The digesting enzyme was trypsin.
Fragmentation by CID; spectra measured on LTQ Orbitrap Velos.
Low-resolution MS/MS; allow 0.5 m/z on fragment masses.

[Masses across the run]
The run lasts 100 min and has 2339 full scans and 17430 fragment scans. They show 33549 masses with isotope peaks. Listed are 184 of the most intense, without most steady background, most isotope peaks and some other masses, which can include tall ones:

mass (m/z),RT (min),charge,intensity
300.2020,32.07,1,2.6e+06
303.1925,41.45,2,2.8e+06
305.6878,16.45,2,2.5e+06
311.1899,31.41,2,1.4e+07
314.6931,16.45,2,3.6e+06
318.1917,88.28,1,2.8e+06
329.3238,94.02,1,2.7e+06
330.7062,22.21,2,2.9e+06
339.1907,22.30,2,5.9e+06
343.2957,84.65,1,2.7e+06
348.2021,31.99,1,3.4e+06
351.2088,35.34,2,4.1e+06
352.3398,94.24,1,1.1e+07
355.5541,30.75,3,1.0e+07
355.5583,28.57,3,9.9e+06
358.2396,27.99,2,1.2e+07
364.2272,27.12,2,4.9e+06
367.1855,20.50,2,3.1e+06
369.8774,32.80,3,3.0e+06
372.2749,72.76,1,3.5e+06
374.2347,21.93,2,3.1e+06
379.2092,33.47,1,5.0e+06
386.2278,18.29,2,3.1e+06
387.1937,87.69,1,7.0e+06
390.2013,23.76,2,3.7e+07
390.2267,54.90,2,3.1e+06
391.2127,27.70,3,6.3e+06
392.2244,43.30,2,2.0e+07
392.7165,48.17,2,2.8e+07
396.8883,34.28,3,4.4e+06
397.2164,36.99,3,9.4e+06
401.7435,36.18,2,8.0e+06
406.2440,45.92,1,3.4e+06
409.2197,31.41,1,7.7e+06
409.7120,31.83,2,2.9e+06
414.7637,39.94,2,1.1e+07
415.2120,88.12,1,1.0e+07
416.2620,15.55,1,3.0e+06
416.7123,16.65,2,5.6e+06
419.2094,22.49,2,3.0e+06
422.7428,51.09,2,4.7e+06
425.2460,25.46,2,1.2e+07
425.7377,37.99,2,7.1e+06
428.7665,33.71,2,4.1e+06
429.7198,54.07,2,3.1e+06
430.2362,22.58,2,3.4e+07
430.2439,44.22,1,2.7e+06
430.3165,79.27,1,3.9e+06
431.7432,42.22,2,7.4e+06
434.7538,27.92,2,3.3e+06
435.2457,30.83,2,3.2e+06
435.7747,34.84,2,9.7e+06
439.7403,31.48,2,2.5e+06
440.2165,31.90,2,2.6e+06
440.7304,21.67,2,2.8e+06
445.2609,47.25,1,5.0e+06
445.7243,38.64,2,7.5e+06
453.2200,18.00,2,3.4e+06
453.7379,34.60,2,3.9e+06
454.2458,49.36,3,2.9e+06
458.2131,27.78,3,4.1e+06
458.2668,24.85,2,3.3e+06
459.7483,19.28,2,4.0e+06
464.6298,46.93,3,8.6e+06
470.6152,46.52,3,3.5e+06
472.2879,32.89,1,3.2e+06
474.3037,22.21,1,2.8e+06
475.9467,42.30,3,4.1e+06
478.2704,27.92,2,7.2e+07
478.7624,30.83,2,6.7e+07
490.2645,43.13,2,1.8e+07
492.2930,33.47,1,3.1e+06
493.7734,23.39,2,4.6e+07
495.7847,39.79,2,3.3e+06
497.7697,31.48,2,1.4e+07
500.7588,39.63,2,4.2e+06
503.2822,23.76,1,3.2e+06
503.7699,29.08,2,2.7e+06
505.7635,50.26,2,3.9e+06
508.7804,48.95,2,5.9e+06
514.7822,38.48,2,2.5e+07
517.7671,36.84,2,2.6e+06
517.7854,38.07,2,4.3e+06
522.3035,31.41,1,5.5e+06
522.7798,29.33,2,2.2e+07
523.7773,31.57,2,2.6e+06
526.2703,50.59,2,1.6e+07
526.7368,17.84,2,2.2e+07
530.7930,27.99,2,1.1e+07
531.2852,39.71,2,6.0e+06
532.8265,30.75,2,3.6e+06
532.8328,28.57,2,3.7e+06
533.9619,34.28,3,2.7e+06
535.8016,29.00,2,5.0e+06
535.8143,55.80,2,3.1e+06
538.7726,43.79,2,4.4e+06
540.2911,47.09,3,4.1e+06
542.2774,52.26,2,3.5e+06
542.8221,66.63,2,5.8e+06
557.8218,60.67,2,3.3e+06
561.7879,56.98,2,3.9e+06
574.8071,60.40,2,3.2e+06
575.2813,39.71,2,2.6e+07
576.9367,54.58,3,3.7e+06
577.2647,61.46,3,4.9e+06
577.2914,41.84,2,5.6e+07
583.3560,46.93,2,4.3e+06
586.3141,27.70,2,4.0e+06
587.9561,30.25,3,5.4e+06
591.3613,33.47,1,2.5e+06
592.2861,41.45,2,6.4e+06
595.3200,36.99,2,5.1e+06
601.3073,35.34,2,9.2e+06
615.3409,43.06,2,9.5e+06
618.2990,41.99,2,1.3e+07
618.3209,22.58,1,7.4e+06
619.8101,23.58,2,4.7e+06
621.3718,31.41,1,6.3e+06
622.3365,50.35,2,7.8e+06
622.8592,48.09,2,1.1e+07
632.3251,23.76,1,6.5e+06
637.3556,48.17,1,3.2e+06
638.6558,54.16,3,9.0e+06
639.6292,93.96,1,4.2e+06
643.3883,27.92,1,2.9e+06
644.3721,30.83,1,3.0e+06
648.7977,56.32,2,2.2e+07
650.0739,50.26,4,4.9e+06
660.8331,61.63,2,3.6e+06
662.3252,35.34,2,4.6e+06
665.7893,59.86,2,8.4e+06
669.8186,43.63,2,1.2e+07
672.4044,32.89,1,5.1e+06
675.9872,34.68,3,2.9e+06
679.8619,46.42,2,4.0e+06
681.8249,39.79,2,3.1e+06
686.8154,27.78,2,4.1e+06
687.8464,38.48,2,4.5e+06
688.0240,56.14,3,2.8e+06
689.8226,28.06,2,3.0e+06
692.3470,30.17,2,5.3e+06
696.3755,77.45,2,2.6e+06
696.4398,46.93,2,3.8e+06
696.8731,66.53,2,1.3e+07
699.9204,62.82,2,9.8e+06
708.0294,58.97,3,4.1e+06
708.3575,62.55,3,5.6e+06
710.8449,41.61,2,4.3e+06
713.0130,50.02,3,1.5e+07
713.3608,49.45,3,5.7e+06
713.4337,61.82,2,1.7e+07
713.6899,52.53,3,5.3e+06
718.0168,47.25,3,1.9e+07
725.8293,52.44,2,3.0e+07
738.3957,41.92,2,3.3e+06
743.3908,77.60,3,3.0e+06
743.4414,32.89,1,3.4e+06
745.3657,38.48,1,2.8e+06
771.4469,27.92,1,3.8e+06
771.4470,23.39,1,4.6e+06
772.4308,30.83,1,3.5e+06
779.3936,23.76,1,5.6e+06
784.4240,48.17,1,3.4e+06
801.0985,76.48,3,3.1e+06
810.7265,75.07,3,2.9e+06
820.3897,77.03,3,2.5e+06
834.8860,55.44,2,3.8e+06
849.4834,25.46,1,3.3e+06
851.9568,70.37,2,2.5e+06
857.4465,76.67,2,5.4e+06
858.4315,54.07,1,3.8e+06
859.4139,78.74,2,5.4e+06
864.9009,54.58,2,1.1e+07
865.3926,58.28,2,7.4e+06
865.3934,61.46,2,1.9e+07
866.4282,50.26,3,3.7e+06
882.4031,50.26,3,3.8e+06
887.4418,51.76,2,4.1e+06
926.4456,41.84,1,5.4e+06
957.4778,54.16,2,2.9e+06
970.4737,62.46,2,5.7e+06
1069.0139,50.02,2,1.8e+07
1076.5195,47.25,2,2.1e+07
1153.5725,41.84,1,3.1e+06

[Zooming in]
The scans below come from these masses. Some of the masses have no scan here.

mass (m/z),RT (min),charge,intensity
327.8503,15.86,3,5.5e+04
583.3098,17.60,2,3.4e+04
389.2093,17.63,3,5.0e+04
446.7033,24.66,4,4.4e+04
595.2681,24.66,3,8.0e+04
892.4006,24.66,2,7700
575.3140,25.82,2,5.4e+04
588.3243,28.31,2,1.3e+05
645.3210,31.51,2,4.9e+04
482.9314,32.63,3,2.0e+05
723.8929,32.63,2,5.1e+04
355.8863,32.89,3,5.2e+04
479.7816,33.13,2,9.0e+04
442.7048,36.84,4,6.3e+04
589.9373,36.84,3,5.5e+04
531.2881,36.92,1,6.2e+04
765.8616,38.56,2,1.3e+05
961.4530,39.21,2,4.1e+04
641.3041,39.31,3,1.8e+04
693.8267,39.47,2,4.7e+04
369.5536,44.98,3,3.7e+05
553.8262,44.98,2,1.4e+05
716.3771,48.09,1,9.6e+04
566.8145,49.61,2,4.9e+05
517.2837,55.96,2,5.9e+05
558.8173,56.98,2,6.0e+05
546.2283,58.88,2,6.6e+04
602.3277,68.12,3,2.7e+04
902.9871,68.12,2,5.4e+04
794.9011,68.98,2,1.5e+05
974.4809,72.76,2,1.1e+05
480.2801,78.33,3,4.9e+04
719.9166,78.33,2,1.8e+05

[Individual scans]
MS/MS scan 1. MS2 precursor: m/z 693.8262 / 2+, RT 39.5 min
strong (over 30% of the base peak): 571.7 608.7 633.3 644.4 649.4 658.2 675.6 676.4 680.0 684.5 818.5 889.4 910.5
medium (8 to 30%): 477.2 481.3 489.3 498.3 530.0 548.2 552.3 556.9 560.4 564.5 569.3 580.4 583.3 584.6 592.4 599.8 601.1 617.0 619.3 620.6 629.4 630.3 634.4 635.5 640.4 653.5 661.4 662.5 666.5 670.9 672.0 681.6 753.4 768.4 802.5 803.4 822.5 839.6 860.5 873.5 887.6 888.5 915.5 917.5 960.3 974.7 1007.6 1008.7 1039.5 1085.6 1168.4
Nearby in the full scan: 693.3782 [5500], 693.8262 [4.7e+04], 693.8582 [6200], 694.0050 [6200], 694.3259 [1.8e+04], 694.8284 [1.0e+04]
Candidates, best first: {"NAQLAAQAAAEEEA": 0.99}
Ions assigned:
477.2 y4
481.3 b5-NH3
498.3 b5
548.2 y5
552.3 b6-NH3
569.3 b6
619.3 y6
768.4 b8
818.5 y8
889.4 y9
910.5 b10
1039.5 b11

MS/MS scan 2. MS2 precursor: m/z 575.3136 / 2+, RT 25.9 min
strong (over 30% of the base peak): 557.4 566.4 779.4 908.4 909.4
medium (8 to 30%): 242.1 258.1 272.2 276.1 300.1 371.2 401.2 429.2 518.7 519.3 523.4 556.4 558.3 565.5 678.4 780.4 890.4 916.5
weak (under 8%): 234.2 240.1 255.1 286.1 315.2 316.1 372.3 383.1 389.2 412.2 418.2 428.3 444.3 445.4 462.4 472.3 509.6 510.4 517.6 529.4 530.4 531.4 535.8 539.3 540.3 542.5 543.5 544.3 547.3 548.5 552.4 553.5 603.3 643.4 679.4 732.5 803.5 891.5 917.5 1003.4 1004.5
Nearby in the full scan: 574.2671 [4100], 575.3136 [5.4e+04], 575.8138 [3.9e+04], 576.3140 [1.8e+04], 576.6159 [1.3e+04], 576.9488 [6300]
Candidates, best first: {"LKETMEAISK": 0.99}
Ions assigned:
234.2 y2
242.1 b2
371.2 b3
372.3 b3 isotope
401.2 y4-NH3
418.2 y4
444.3 a4
472.3 b4
518.7 y9++
529.4 y5-H2O
530.4 y5-NH3
547.3 y5
566.4 p-H2O++
603.3 b5
678.4 y6
679.4 y6 isotope
732.5 b6
779.4 y7
780.4 y7 isotope
803.5 b7
890.4 y8-H2O
891.5 y8-H2O isotope
908.4 y8
909.4 y8 isotope
916.5 b8
917.5 b8 isotope
1003.4 b9
1004.5 b9 isotope

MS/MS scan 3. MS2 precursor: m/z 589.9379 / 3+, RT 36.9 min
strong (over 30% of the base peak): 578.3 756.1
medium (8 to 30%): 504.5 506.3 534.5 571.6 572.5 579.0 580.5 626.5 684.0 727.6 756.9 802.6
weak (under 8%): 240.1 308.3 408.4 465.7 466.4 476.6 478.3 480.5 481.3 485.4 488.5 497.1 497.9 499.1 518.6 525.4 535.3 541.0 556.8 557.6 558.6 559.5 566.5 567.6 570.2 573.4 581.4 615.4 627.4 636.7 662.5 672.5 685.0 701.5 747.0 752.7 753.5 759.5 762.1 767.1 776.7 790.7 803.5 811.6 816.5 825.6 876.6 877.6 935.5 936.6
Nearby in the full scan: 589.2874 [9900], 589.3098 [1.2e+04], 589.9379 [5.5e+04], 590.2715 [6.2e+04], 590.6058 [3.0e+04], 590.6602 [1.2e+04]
Candidates, best first: {"EQGSDAIHDTVHEMAK": 0.99}
Ions assigned:
478.3 y4
504.5 y14+++
534.5 y9++
615.4 y5
626.5 y11++
684.0 y12++
727.6 y13++
756.1 y14++
802.6 b15-H2O++

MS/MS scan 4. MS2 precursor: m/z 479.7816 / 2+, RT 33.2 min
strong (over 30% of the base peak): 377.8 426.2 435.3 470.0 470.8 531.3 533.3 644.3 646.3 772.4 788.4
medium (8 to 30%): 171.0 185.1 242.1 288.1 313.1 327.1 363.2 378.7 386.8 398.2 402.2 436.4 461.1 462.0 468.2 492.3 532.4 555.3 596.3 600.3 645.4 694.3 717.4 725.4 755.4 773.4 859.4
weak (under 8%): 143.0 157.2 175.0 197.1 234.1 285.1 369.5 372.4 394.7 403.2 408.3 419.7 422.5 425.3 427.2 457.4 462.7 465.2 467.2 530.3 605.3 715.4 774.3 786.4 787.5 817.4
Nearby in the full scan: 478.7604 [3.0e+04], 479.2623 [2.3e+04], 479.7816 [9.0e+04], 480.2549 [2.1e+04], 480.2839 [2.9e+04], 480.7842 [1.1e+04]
Candidates, best first: {"VAAALGIESK": 0.99}
Ions assigned:
143.0 a2
171.0 b2
234.1 y2
242.1 b3
285.1 a4
313.1 b4
363.2 y3
394.7 y8++
398.2 a5
408.3 b5-H2O
426.2 b5
427.2 b5 isotope
465.2 b6-H2O
533.3 y5
596.3 b7
646.3 y6
717.4 y7
725.4 b8
788.4 y8
859.4 y9

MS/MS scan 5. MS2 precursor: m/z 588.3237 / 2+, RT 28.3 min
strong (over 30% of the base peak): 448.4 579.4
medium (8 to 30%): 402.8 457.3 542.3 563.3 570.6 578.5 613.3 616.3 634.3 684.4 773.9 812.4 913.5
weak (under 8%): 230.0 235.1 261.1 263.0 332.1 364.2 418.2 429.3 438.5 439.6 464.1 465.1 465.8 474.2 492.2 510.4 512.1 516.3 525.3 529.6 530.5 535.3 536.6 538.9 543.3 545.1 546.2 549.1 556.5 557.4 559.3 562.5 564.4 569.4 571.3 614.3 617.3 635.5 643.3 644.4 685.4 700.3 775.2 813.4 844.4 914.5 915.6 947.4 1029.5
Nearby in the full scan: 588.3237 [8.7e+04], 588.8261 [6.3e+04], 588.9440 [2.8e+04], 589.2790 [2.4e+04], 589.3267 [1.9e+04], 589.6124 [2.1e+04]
Candidates, best first: {"VYTQAAPLANK": 0.99}
Ions assigned:
235.1 a2
261.1 y2
332.1 y3
364.2 b3
448.4 y9-H2O++
457.3 y9++
474.2 b4-H2O
492.2 b4
525.3 y5-NH3
535.3 a5
538.9 y10++
542.3 y5
543.3 y5 isotope
563.3 b5
564.4 b5 isotope
579.4 p-H2O++
613.3 y6
614.3 y6 isotope
616.3 b6-H2O
634.3 b6
684.4 y7
685.4 y7 isotope
812.4 y8
813.4 y8 isotope
844.4 b8
913.5 y9
914.5 y9 isotope
1029.5 b10

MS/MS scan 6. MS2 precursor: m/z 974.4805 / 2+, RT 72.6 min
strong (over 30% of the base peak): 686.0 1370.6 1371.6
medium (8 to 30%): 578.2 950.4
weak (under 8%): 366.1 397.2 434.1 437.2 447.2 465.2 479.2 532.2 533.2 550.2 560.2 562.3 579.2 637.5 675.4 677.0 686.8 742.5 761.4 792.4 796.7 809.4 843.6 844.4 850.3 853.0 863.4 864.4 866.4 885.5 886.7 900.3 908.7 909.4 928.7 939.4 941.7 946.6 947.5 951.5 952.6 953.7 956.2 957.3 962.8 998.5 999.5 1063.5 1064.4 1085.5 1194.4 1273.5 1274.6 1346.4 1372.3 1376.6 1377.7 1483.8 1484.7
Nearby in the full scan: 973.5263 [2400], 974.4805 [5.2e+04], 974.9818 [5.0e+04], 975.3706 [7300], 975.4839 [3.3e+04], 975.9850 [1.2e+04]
Candidates, best first: {"SYDVLPPLLSADDEGSAAK": 0.99}
Ions assigned:
366.1 b3
437.2 a4
447.2 b4-H2O
465.2 b4
550.2 a5
560.2 b5-H2O
562.3 y6
578.2 b5
579.2 b5 isotope
675.4 b6
686.0 y14++
742.5 y15++
863.4 y9
864.4 y9 isotope
885.5 b8
886.7 b8 isotope
950.4 y10
951.5 y10 isotope
998.5 b9
999.5 b9 isotope
1063.5 y11
1064.4 y11 isotope
1273.5 y13
1274.6 y13 isotope
1370.6 y14
1371.6 y14 isotope
1483.8 y15
1484.7 y15 isotope

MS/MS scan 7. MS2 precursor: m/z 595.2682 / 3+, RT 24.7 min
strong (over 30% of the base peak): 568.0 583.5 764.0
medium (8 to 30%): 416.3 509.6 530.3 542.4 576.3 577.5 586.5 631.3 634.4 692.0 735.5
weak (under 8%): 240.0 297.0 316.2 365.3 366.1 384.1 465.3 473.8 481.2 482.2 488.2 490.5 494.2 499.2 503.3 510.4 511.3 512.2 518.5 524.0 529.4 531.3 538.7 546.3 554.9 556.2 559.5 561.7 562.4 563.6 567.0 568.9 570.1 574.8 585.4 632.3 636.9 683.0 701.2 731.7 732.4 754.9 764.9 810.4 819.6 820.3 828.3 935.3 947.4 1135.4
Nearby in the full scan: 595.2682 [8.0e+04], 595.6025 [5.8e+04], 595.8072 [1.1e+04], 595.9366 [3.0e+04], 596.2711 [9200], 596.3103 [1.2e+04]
Compared with scan 3, this peptide measures about 15.99 Da heavier. Moved by the same mass, divided by the ion's charge: that scan's y4 to 494.2, y5 to 631.3, y9++ to 542.4, y11++ to 634.4, y12++ to 692.0.
Candidates, best first: {"EQGSDAIHDTVHEM[+15.9949]AK": 0.99}
Ions assigned:
365.3 y3
416.3 y7++
473.8 y8++
494.2 y4
499.2 b5-H2O
509.6 y14+++
542.4 y9++
577.5 b11++
631.3 y5
632.3 y5 isotope
634.4 y11++
692.0 y12++
735.5 y13++
764.0 y14++

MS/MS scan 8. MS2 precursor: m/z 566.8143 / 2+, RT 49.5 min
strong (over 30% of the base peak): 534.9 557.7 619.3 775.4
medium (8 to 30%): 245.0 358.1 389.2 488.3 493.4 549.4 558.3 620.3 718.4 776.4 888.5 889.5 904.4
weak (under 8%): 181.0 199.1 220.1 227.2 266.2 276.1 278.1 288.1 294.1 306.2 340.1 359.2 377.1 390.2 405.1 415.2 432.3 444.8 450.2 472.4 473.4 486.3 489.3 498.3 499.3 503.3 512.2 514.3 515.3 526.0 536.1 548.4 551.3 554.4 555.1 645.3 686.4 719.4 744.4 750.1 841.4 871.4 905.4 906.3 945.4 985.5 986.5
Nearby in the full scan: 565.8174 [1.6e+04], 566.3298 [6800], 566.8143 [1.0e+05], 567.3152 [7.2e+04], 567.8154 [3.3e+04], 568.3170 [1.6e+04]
Candidates, best first: {"M[+15.9949]PIGVMVTLR": 0.99}
Ions assigned:
227.2 b2-H2O
245.0 b2
288.1 y2
340.1 b3-H2O
358.1 b3
359.2 b3 isotope
389.2 y3
390.2 y3 isotope
415.2 b4
444.8 y8++
488.3 y4
489.3 y4 isotope
493.4 y9++
514.3 b5
515.3 b5 isotope
557.7 p-H2O++
619.3 y5
620.3 y5 isotope
645.3 b6
718.4 y6
719.4 y6 isotope
744.4 b7
775.4 y7
776.4 y7 isotope
871.4 y8-NH3
888.5 y8
889.5 y8 isotope
985.5 y9
986.5 y9 isotope

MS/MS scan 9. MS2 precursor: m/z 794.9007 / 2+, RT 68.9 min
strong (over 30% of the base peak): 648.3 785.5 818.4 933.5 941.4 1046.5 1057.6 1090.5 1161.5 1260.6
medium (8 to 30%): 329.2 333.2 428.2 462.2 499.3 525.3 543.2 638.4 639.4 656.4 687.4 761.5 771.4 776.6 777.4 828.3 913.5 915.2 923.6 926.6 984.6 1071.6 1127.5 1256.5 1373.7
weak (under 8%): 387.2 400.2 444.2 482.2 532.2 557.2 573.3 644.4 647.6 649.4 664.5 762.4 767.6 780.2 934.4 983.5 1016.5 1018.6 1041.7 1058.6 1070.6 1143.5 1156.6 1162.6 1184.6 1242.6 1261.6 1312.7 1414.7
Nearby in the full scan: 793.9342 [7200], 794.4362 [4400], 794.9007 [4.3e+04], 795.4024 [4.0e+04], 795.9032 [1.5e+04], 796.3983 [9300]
Candidates, best first: {"SQIVDIDGIWEGTR": 0.99}
Ions assigned:
329.2 b3
333.2 y3
400.2 a4
428.2 b4
444.2 y4-H2O
462.2 y4
525.3 b5-H2O
543.2 b5
638.4 b6-H2O
648.3 y5
649.4 y5 isotope
656.4 b6
687.4 y12++
761.5 y6
762.4 y6 isotope
771.4 b7
785.5 p-H2O++
818.4 y7
828.3 b8
933.5 y8
934.4 y8 isotope
941.4 b9
1046.5 y9
1127.5 b10
1143.5 y10-H2O
1161.5 y10
1162.6 y10 isotope
1242.6 y11-H2O
1256.5 b11
1260.6 y11
1261.6 y11 isotope
1373.7 y12
1414.7 b13

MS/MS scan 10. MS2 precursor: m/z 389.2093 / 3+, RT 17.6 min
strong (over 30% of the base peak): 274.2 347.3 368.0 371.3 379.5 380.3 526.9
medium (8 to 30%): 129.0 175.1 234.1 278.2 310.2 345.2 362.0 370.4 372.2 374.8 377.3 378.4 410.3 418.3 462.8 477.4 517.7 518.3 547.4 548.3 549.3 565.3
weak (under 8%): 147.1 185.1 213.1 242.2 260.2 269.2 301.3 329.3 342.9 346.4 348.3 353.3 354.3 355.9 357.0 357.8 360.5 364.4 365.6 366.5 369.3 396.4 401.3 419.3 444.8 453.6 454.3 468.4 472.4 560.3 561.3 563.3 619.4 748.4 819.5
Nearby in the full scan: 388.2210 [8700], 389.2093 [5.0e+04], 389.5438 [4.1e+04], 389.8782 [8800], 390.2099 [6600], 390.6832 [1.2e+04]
Compared with scan 2, the neutral mass is about 15.99 Da heavier. Shared peaks include scan 2's b2, b3, b4, y2, y4 and y5. Shifted by that mass, divided by the ion's charge: scan 2's b5 to 619.4, b6 to 748.4, b7 to 819.5, y9++ to 526.9.
Candidates, best first: {"LKETM[+15.9949]EAISK": 0.99}
Ions assigned:
234.1 y2
242.2 b2
274.2 y5++
310.2 b5++
329.3 y3-H2O
347.3 y3
353.3 b3-H2O
371.3 b3
372.2 b3 isotope
374.8 b6++
410.3 b7++
418.3 y4
419.3 y4 isotope
462.8 y8++
472.4 b4
526.9 y9++
547.4 y5
548.3 y5 isotope
619.4 b5
748.4 b6
819.5 b7

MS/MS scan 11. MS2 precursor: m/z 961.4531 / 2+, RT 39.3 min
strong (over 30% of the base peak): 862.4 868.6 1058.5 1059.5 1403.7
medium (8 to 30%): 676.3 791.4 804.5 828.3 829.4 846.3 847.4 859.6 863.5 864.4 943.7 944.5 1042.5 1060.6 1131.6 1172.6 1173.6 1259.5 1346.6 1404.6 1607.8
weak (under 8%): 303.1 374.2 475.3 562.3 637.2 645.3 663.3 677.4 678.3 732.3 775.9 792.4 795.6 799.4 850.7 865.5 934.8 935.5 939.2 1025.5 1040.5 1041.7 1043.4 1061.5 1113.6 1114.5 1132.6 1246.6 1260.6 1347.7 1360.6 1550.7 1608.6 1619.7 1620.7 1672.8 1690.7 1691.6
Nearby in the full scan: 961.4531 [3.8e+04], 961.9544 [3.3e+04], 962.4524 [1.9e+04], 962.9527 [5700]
Candidates, best first: {"SVQGFGSSNPVADNSTAAGR": 0.99}
Ions assigned:
303.1 y3
374.2 y4
475.3 y5
562.3 y6
645.3 b7-H2O
663.3 b7
676.3 y7
677.4 y7 isotope
732.3 b8-H2O
775.9 y16++
791.4 y8
792.4 y8 isotope
804.5 y17++
846.3 b9-H2O
859.6 y18-H2O++
862.4 y9
863.5 y9 isotope
864.4 b9
865.5 b9 isotope
868.6 y18++
1040.5 y11-H2O
1042.5 b11-H2O
1058.5 y11
1059.5 y11 isotope
1060.6 b11
1061.5 b11 isotope
1113.6 b12-H2O
1131.6 b12
1132.6 b12 isotope
1172.6 y12
1173.6 y12 isotope
1246.6 b13
1259.5 y13
1260.6 y13 isotope
1346.6 y14
1347.7 y14 isotope
1360.6 b14
1403.7 y15
1404.6 y15 isotope
1550.7 y16
1607.8 y17
1608.6 y17 isotope
1619.7 b17
1620.7 b17 isotope
1672.8 b18-H2O
1690.7 b18
1691.6 b18 isotope

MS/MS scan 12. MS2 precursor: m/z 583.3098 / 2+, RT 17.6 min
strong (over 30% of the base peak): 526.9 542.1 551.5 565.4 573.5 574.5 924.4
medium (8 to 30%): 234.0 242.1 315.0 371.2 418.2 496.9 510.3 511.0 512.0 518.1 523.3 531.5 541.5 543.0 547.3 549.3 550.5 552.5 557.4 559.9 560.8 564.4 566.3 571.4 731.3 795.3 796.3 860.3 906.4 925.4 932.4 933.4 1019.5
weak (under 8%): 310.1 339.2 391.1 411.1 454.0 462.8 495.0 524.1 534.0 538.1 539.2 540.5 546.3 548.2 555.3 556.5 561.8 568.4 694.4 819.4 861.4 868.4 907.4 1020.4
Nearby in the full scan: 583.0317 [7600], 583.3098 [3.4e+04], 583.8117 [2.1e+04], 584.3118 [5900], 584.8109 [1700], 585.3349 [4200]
The same neutral mass as scan 10, in a different charge state and at about the same time. Shared peaks include scan 10's b2, b3, b7, y2, y4, y5, y8++ and y9++.
Candidates, best first: {"LKETM[+15.9949]EAISK": 0.99}
Ions assigned:
234.0 y2
242.1 b2
371.2 b3
418.2 y4
462.8 y8++
510.3 b9++
526.9 y9++
547.3 y5
574.5 p-H2O++
694.4 y6
731.3 b6-NH3
795.3 y7
796.3 y7 isotope
819.4 b7
906.4 y8-H2O
924.4 y8
925.4 y8 isotope
932.4 b8
933.4 b8 isotope
1019.5 b9
1020.4 b9 isotope

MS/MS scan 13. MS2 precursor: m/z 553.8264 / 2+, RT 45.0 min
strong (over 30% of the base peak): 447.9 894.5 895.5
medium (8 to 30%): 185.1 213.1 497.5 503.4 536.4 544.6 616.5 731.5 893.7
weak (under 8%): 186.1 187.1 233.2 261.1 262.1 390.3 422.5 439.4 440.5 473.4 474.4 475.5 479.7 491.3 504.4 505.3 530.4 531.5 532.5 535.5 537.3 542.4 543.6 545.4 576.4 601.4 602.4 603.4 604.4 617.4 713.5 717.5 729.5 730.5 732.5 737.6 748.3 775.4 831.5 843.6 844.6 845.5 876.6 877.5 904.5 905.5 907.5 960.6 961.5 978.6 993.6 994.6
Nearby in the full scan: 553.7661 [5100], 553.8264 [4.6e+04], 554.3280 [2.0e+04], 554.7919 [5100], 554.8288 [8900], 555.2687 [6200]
Candidates, best first: {"IVYDLLKDK": 0.99}
Ions assigned:
185.1 a2
213.1 b2
262.1 y2
390.3 y3
447.9 y7++
491.3 b4
497.5 y8++
503.4 y4
504.4 y4 isotope
604.4 b5
616.5 y5
617.4 y5 isotope
713.5 y6-H2O
717.5 b6
731.5 y6
732.5 y6 isotope
845.5 b7
876.6 y7-H2O
894.5 y7
895.5 y7 isotope
960.6 b8
961.5 b8 isotope
993.6 y8
994.6 y8 isotope

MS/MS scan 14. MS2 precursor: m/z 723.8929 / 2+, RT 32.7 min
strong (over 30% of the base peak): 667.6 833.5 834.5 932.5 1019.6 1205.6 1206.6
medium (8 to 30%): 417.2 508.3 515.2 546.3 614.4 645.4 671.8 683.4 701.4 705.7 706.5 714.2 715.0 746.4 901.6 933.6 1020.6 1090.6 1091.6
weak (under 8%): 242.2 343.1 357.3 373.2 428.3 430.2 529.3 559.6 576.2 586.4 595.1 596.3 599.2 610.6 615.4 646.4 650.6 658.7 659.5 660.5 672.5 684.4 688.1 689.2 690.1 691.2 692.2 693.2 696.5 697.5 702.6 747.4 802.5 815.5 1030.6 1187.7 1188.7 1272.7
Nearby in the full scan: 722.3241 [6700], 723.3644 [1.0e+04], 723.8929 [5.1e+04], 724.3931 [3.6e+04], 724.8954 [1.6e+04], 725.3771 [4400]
Candidates, best first: {"LKDASVSTVEIER": 0.99}
Ions assigned:
242.2 b2
357.3 b3
417.2 y3 or y7++
428.3 b4
515.2 b5
529.3 y4-NH3
546.3 y4
586.4 a6
596.3 b6-H2O
614.4 b6
615.4 b6 isotope
645.4 y5
646.4 y5 isotope
667.6 y12++
683.4 b7-H2O
701.4 b7
702.6 b7 isotope
715.0 p-H2O++
746.4 y6
747.4 y6 isotope
802.5 b8
815.5 y7-H2O
833.5 y7
834.5 y7 isotope
901.6 b9
932.5 y8
933.6 y8 isotope
1019.6 y9
1020.6 y9 isotope
1030.6 b10
1090.6 y10
1091.6 y10 isotope
1187.7 y11-H2O
1205.6 y11
1206.6 y11 isotope
1272.7 b12

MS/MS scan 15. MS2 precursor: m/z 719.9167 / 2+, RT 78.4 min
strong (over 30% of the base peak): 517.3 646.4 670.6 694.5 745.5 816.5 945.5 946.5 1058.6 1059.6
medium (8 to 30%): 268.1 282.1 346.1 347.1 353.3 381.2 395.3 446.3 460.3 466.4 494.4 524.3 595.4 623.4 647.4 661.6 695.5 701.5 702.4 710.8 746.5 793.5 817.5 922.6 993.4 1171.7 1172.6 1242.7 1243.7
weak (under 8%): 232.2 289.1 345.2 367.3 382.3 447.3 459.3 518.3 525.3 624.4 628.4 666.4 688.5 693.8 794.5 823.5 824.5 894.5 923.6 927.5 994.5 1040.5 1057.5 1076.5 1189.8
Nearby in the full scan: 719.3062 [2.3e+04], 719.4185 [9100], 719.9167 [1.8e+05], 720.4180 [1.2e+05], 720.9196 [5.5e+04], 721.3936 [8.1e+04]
Candidates, best first: {"VPAILEAVEATLGR": 0.99}
Ions assigned:
232.2 y2
268.1 b3
345.2 y3
353.3 a4
381.2 b4
382.3 b4 isotope
446.3 y4
447.3 y4 isotope
466.4 a5
494.4 b5
517.3 y5
518.3 y5 isotope
595.4 a6
623.4 b6
624.4 b6 isotope
628.4 y6-H2O
646.4 y6
647.4 y6 isotope
661.6 y13-H2O++
666.4 a7
670.6 y13++
694.5 b7
695.5 b7 isotope
710.8 p-H2O++
745.5 y7
746.5 y7 isotope
793.5 b8
794.5 b8 isotope
816.5 y8
817.5 y8 isotope
922.6 b9
923.6 b9 isotope
927.5 y9-H2O
945.5 y9
946.5 y9 isotope
1040.5 y10-H2O
1058.6 y10
1059.6 y10 isotope
1076.5 b11-H2O
1171.7 y11
1172.6 y11 isotope
1189.8 b12-H2O
1242.7 y12
1243.7 y12 isotope

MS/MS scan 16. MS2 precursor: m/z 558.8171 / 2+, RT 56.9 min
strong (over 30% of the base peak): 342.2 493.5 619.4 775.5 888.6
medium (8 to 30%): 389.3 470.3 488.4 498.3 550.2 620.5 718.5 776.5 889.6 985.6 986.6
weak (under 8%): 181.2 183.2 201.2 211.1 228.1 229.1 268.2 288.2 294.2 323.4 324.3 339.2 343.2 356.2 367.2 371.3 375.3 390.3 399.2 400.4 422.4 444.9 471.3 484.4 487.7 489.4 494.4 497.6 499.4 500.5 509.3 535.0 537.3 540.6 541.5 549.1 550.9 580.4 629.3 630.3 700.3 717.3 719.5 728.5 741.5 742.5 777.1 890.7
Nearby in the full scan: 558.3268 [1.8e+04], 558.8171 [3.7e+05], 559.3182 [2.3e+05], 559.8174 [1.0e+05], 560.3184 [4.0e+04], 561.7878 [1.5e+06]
Compared with scan 8, the neutral mass is about 15.99 Da lighter. The peaks in common include scan 8's y4, y5, y6, y7, y8, y8++, y9 and y9++. Shifted by that mass: scan 8's b2 to 229.1, b3 to 342.2, b4 to 399.2, b5 to 498.3, b6 to 629.3.
Candidates, best first: {"MPIGVMVTLR": 0.99}
Ions assigned:
201.2 a2
211.1 b2-H2O
229.1 b2
288.2 y2
324.3 b3-H2O
342.2 b3
389.3 y3
390.3 y3 isotope
399.2 b4
400.4 b4 isotope
444.9 y8++
470.3 a5 or y4-H2O
488.4 y4
489.4 y4 isotope
493.5 y9++
498.3 b5
499.4 b5 isotope
550.2 p-H2O++
619.4 y5
620.5 y5 isotope
629.3 b6
630.3 b6 isotope
718.5 y6
719.5 y6 isotope
728.5 b7
775.5 y7
776.5 y7 isotope
888.6 y8
889.6 y8 isotope
985.6 y9
986.6 y9 isotope

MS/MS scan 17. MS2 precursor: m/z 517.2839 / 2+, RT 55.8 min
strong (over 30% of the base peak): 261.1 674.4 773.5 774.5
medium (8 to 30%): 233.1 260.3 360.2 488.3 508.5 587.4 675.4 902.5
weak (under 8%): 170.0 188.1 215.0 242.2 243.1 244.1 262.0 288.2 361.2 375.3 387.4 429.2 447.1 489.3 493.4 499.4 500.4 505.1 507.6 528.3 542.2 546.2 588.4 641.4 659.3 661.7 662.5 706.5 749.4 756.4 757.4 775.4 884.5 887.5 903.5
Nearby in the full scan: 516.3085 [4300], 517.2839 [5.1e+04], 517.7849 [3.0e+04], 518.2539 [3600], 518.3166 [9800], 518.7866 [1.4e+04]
Candidates, best first: {"MEVSVLDIK": 0.99}
Ions assigned:
233.1 a2
243.1 b2-H2O
260.3 y2
261.1 b2
360.2 b3
361.2 b3 isotope
375.3 y3
429.2 b4-H2O
447.1 b4
488.3 y4
489.3 y4 isotope
508.5 p-H2O++
528.3 b5-H2O
546.2 b5
587.4 y5
588.4 y5 isotope
659.3 b6
674.4 y6
675.4 y6 isotope
773.5 y7
887.5 b8
902.5 y8
903.5 y8 isotope

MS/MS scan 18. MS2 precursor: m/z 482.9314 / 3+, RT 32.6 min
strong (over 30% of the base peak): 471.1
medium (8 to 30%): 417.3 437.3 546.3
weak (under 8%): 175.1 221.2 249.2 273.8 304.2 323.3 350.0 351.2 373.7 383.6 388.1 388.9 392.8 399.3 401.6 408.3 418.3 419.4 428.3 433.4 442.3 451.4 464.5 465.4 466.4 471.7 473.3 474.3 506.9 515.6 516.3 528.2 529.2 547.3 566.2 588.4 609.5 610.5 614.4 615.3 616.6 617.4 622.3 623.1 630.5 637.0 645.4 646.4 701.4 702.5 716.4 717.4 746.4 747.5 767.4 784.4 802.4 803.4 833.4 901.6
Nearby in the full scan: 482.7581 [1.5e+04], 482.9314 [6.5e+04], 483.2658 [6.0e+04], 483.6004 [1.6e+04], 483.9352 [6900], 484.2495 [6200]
The same neutral mass as scan 14, in a different charge state and at about the same time. Shared peaks include that scan's b4, b6, b7, b8, y4, y5 and y6.
Candidates, best first: {"LKDASVSTVEIER": 0.99}
Ions assigned:
323.3 y5++
373.7 y6++
417.3 y3
418.3 y3 isotope
428.3 b4
442.3 b9-H2O++
451.4 b9++
546.3 y4
547.3 y4 isotope
614.4 b6
645.4 y5
646.4 y5 isotope
701.4 b7
746.4 y6
747.5 y6 isotope
784.4 b8-H2O
802.4 b8
803.4 b8 isotope

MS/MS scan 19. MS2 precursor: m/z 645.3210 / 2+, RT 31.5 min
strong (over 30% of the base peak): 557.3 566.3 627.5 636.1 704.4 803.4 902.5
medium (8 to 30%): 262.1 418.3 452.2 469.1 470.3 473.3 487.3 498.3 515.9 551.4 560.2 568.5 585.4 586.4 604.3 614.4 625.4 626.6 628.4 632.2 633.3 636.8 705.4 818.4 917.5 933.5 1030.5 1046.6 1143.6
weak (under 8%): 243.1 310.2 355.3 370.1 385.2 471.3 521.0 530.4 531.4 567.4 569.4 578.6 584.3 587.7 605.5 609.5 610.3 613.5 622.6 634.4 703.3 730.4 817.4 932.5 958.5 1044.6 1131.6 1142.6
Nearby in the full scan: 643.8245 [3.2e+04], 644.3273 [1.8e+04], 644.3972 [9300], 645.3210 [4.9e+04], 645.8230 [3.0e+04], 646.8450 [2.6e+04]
Candidates, best first: {"SATQVVGSSYYK": 0.99}
Ions assigned:
243.1 b3-NH3
310.2 y2
370.1 b4-H2O
473.3 y3
487.3 b5
515.9 y9++
557.3 y10-H2O++
560.2 y4
566.3 y10++
586.4 b6
625.4 b7-H2O
636.1 p-H2O++
704.4 y6
705.4 y6 isotope
730.4 b8
803.4 y7
817.4 b9
902.5 y8
1030.5 y9
1131.6 y10
1143.6 b11

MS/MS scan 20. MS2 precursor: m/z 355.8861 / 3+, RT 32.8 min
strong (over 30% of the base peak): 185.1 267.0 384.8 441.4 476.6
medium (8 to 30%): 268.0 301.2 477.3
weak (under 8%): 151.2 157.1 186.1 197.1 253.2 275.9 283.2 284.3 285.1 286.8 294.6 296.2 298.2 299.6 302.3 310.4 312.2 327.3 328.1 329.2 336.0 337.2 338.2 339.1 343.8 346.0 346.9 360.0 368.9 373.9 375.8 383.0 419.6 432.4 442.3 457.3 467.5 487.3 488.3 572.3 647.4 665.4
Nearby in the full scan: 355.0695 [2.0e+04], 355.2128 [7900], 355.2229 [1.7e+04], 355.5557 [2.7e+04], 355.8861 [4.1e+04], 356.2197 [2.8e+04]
Candidates, best first: {"LAIPVN[+0.9840]KPGR": 0.98}
Ions assigned:
185.1 b2
286.8 y5++
298.2 b3
329.2 y3
384.8 y7++
441.4 y8++
476.6 y9++
572.3 y5

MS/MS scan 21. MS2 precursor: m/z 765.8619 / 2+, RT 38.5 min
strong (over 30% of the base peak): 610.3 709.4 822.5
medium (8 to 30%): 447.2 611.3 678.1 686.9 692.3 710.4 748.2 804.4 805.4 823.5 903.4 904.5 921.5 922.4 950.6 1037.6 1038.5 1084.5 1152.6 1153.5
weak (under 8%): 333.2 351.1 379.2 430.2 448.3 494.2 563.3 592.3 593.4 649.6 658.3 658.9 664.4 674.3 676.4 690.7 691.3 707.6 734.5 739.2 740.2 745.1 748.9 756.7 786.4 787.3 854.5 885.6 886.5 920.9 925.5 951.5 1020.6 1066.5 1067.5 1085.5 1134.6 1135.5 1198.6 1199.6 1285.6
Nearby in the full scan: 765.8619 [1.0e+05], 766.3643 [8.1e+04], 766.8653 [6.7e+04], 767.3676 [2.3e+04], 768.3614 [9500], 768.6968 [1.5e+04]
Candidates, best first: {"SAGYDSQIVYNSAR": 0.99}
Ions assigned:
333.2 y3
379.2 b4
430.2 y4-NH3
447.2 y4
448.3 y4 isotope
494.2 b5
563.3 b6-H2O
592.3 y5-H2O
593.4 y5-NH3
610.3 y5
611.3 y5 isotope
658.3 y11++
678.1 y12-H2O++
686.9 y12++
692.3 b7-NH3
709.4 y6
710.4 y6 isotope
804.4 b8-H2O
822.5 y7
823.5 y7 isotope
903.4 b9-H2O
921.5 b9
922.4 b9 isotope
950.6 y8
951.5 y8 isotope
1020.6 y9-NH3
1037.6 y9
1038.5 y9 isotope
1066.5 b10-H2O
1084.5 b10
1085.5 b10 isotope
1134.6 y10-H2O
1135.5 y10-NH3
1152.6 y10
1153.5 y10 isotope
1198.6 b11
1199.6 b11 isotope
1285.6 b12

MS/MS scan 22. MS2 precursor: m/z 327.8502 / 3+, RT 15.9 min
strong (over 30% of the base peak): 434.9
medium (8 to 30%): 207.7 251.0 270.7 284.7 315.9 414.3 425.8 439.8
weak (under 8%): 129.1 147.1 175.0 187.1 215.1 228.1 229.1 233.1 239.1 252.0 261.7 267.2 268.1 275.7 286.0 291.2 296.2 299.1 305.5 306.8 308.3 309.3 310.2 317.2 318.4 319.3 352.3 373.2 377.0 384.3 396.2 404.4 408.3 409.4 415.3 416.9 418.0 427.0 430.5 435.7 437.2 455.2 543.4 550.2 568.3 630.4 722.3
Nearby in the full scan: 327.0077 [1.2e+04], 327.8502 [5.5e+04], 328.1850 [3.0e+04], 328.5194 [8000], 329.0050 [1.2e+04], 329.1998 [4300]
Candidates, best first: {"ITHSEPGIK": 0.99}
Ions assigned:
207.7 y4++
215.1 b2
284.7 b5++
315.9 y6++
317.2 y3
352.3 b3
384.3 y7++
414.3 y4
415.3 y4 isotope
425.8 y8-H2O++
434.9 y8++
550.2 b5-H2O
568.3 b5
630.4 y6
722.3 b7

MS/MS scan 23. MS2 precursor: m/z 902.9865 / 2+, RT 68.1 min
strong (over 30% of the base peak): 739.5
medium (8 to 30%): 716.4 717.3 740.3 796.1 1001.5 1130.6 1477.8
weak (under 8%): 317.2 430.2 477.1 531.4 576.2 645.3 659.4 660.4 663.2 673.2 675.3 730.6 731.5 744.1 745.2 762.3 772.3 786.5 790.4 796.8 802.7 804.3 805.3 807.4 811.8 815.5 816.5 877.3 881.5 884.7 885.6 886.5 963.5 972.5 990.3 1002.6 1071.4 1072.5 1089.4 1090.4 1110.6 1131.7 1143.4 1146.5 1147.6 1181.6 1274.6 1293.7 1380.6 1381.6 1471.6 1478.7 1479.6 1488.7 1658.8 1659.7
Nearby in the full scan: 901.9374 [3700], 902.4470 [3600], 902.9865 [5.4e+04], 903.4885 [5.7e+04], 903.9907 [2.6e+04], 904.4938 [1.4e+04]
Candidates, best first: {"VDIPSYEVSVGQTIGLK": 0.99}
Ions assigned:
317.2 y3
430.2 y4
531.4 y5
659.4 y6
660.4 y6 isotope
675.3 b6
716.4 y7
717.3 y7 isotope
739.5 y14++
796.1 y15++
804.3 b7
805.3 b7 isotope
815.5 y8
816.5 y8 isotope
972.5 b9-H2O
1001.5 y10
1002.6 y10 isotope
1071.4 b10-H2O
1089.4 b10
1090.4 b10 isotope
1130.6 y11
1131.7 y11 isotope
1146.5 b11
1147.6 b11 isotope
1274.6 b12
1293.7 y12
1380.6 y13
1477.8 y14
1478.7 y14 isotope
1488.7 b14
1658.8 b16
1659.7 b16 isotope

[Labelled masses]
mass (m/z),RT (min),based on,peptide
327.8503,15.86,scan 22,ITHSEPGIK
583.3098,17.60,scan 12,LKETM[+15.9949]EAISK
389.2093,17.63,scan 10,LKETM[+15.9949]EAISK
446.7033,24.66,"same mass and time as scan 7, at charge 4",EQGSDAIHDTVHEM[+15.9949]AK
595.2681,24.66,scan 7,EQGSDAIHDTVHEM[+15.9949]AK
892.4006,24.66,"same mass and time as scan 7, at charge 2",EQGSDAIHDTVHEM[+15.9949]AK
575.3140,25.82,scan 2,LKETMEAISK
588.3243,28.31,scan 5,VYTQAAPLANK
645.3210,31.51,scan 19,SATQVVGSSYYK
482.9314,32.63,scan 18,LKDASVSTVEIER
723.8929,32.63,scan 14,LKDASVSTVEIER
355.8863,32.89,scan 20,LAIPVN[+0.9840]KPGR
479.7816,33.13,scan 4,VAAALGIESK
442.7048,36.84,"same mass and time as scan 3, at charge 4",EQGSDAIHDTVHEMAK
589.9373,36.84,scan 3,EQGSDAIHDTVHEMAK
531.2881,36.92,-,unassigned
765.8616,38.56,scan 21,SAGYDSQIVYNSAR
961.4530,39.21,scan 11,SVQGFGSSNPVADNSTAAGR
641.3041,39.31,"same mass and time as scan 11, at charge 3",SVQGFGSSNPVADNSTAAGR
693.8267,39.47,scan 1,NAQLAAQAAAEEEA
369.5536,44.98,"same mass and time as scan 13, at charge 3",IVYDLLKDK
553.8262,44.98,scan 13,IVYDLLKDK
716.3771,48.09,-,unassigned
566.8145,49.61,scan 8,M[+15.9949]PIGVMVTLR
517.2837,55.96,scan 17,MEVSVLDIK
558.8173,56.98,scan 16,MPIGVMVTLR
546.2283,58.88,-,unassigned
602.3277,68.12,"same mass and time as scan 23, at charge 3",VDIPSYEVSVGQTIGLK
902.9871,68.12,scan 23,VDIPSYEVSVGQTIGLK
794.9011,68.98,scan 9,SQIVDIDGIWEGTR
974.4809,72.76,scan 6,SYDVLPPLLSADDEGSAAK
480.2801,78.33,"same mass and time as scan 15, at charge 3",VPAILEAVEATLGR
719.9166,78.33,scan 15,VPAILEAVEATLGR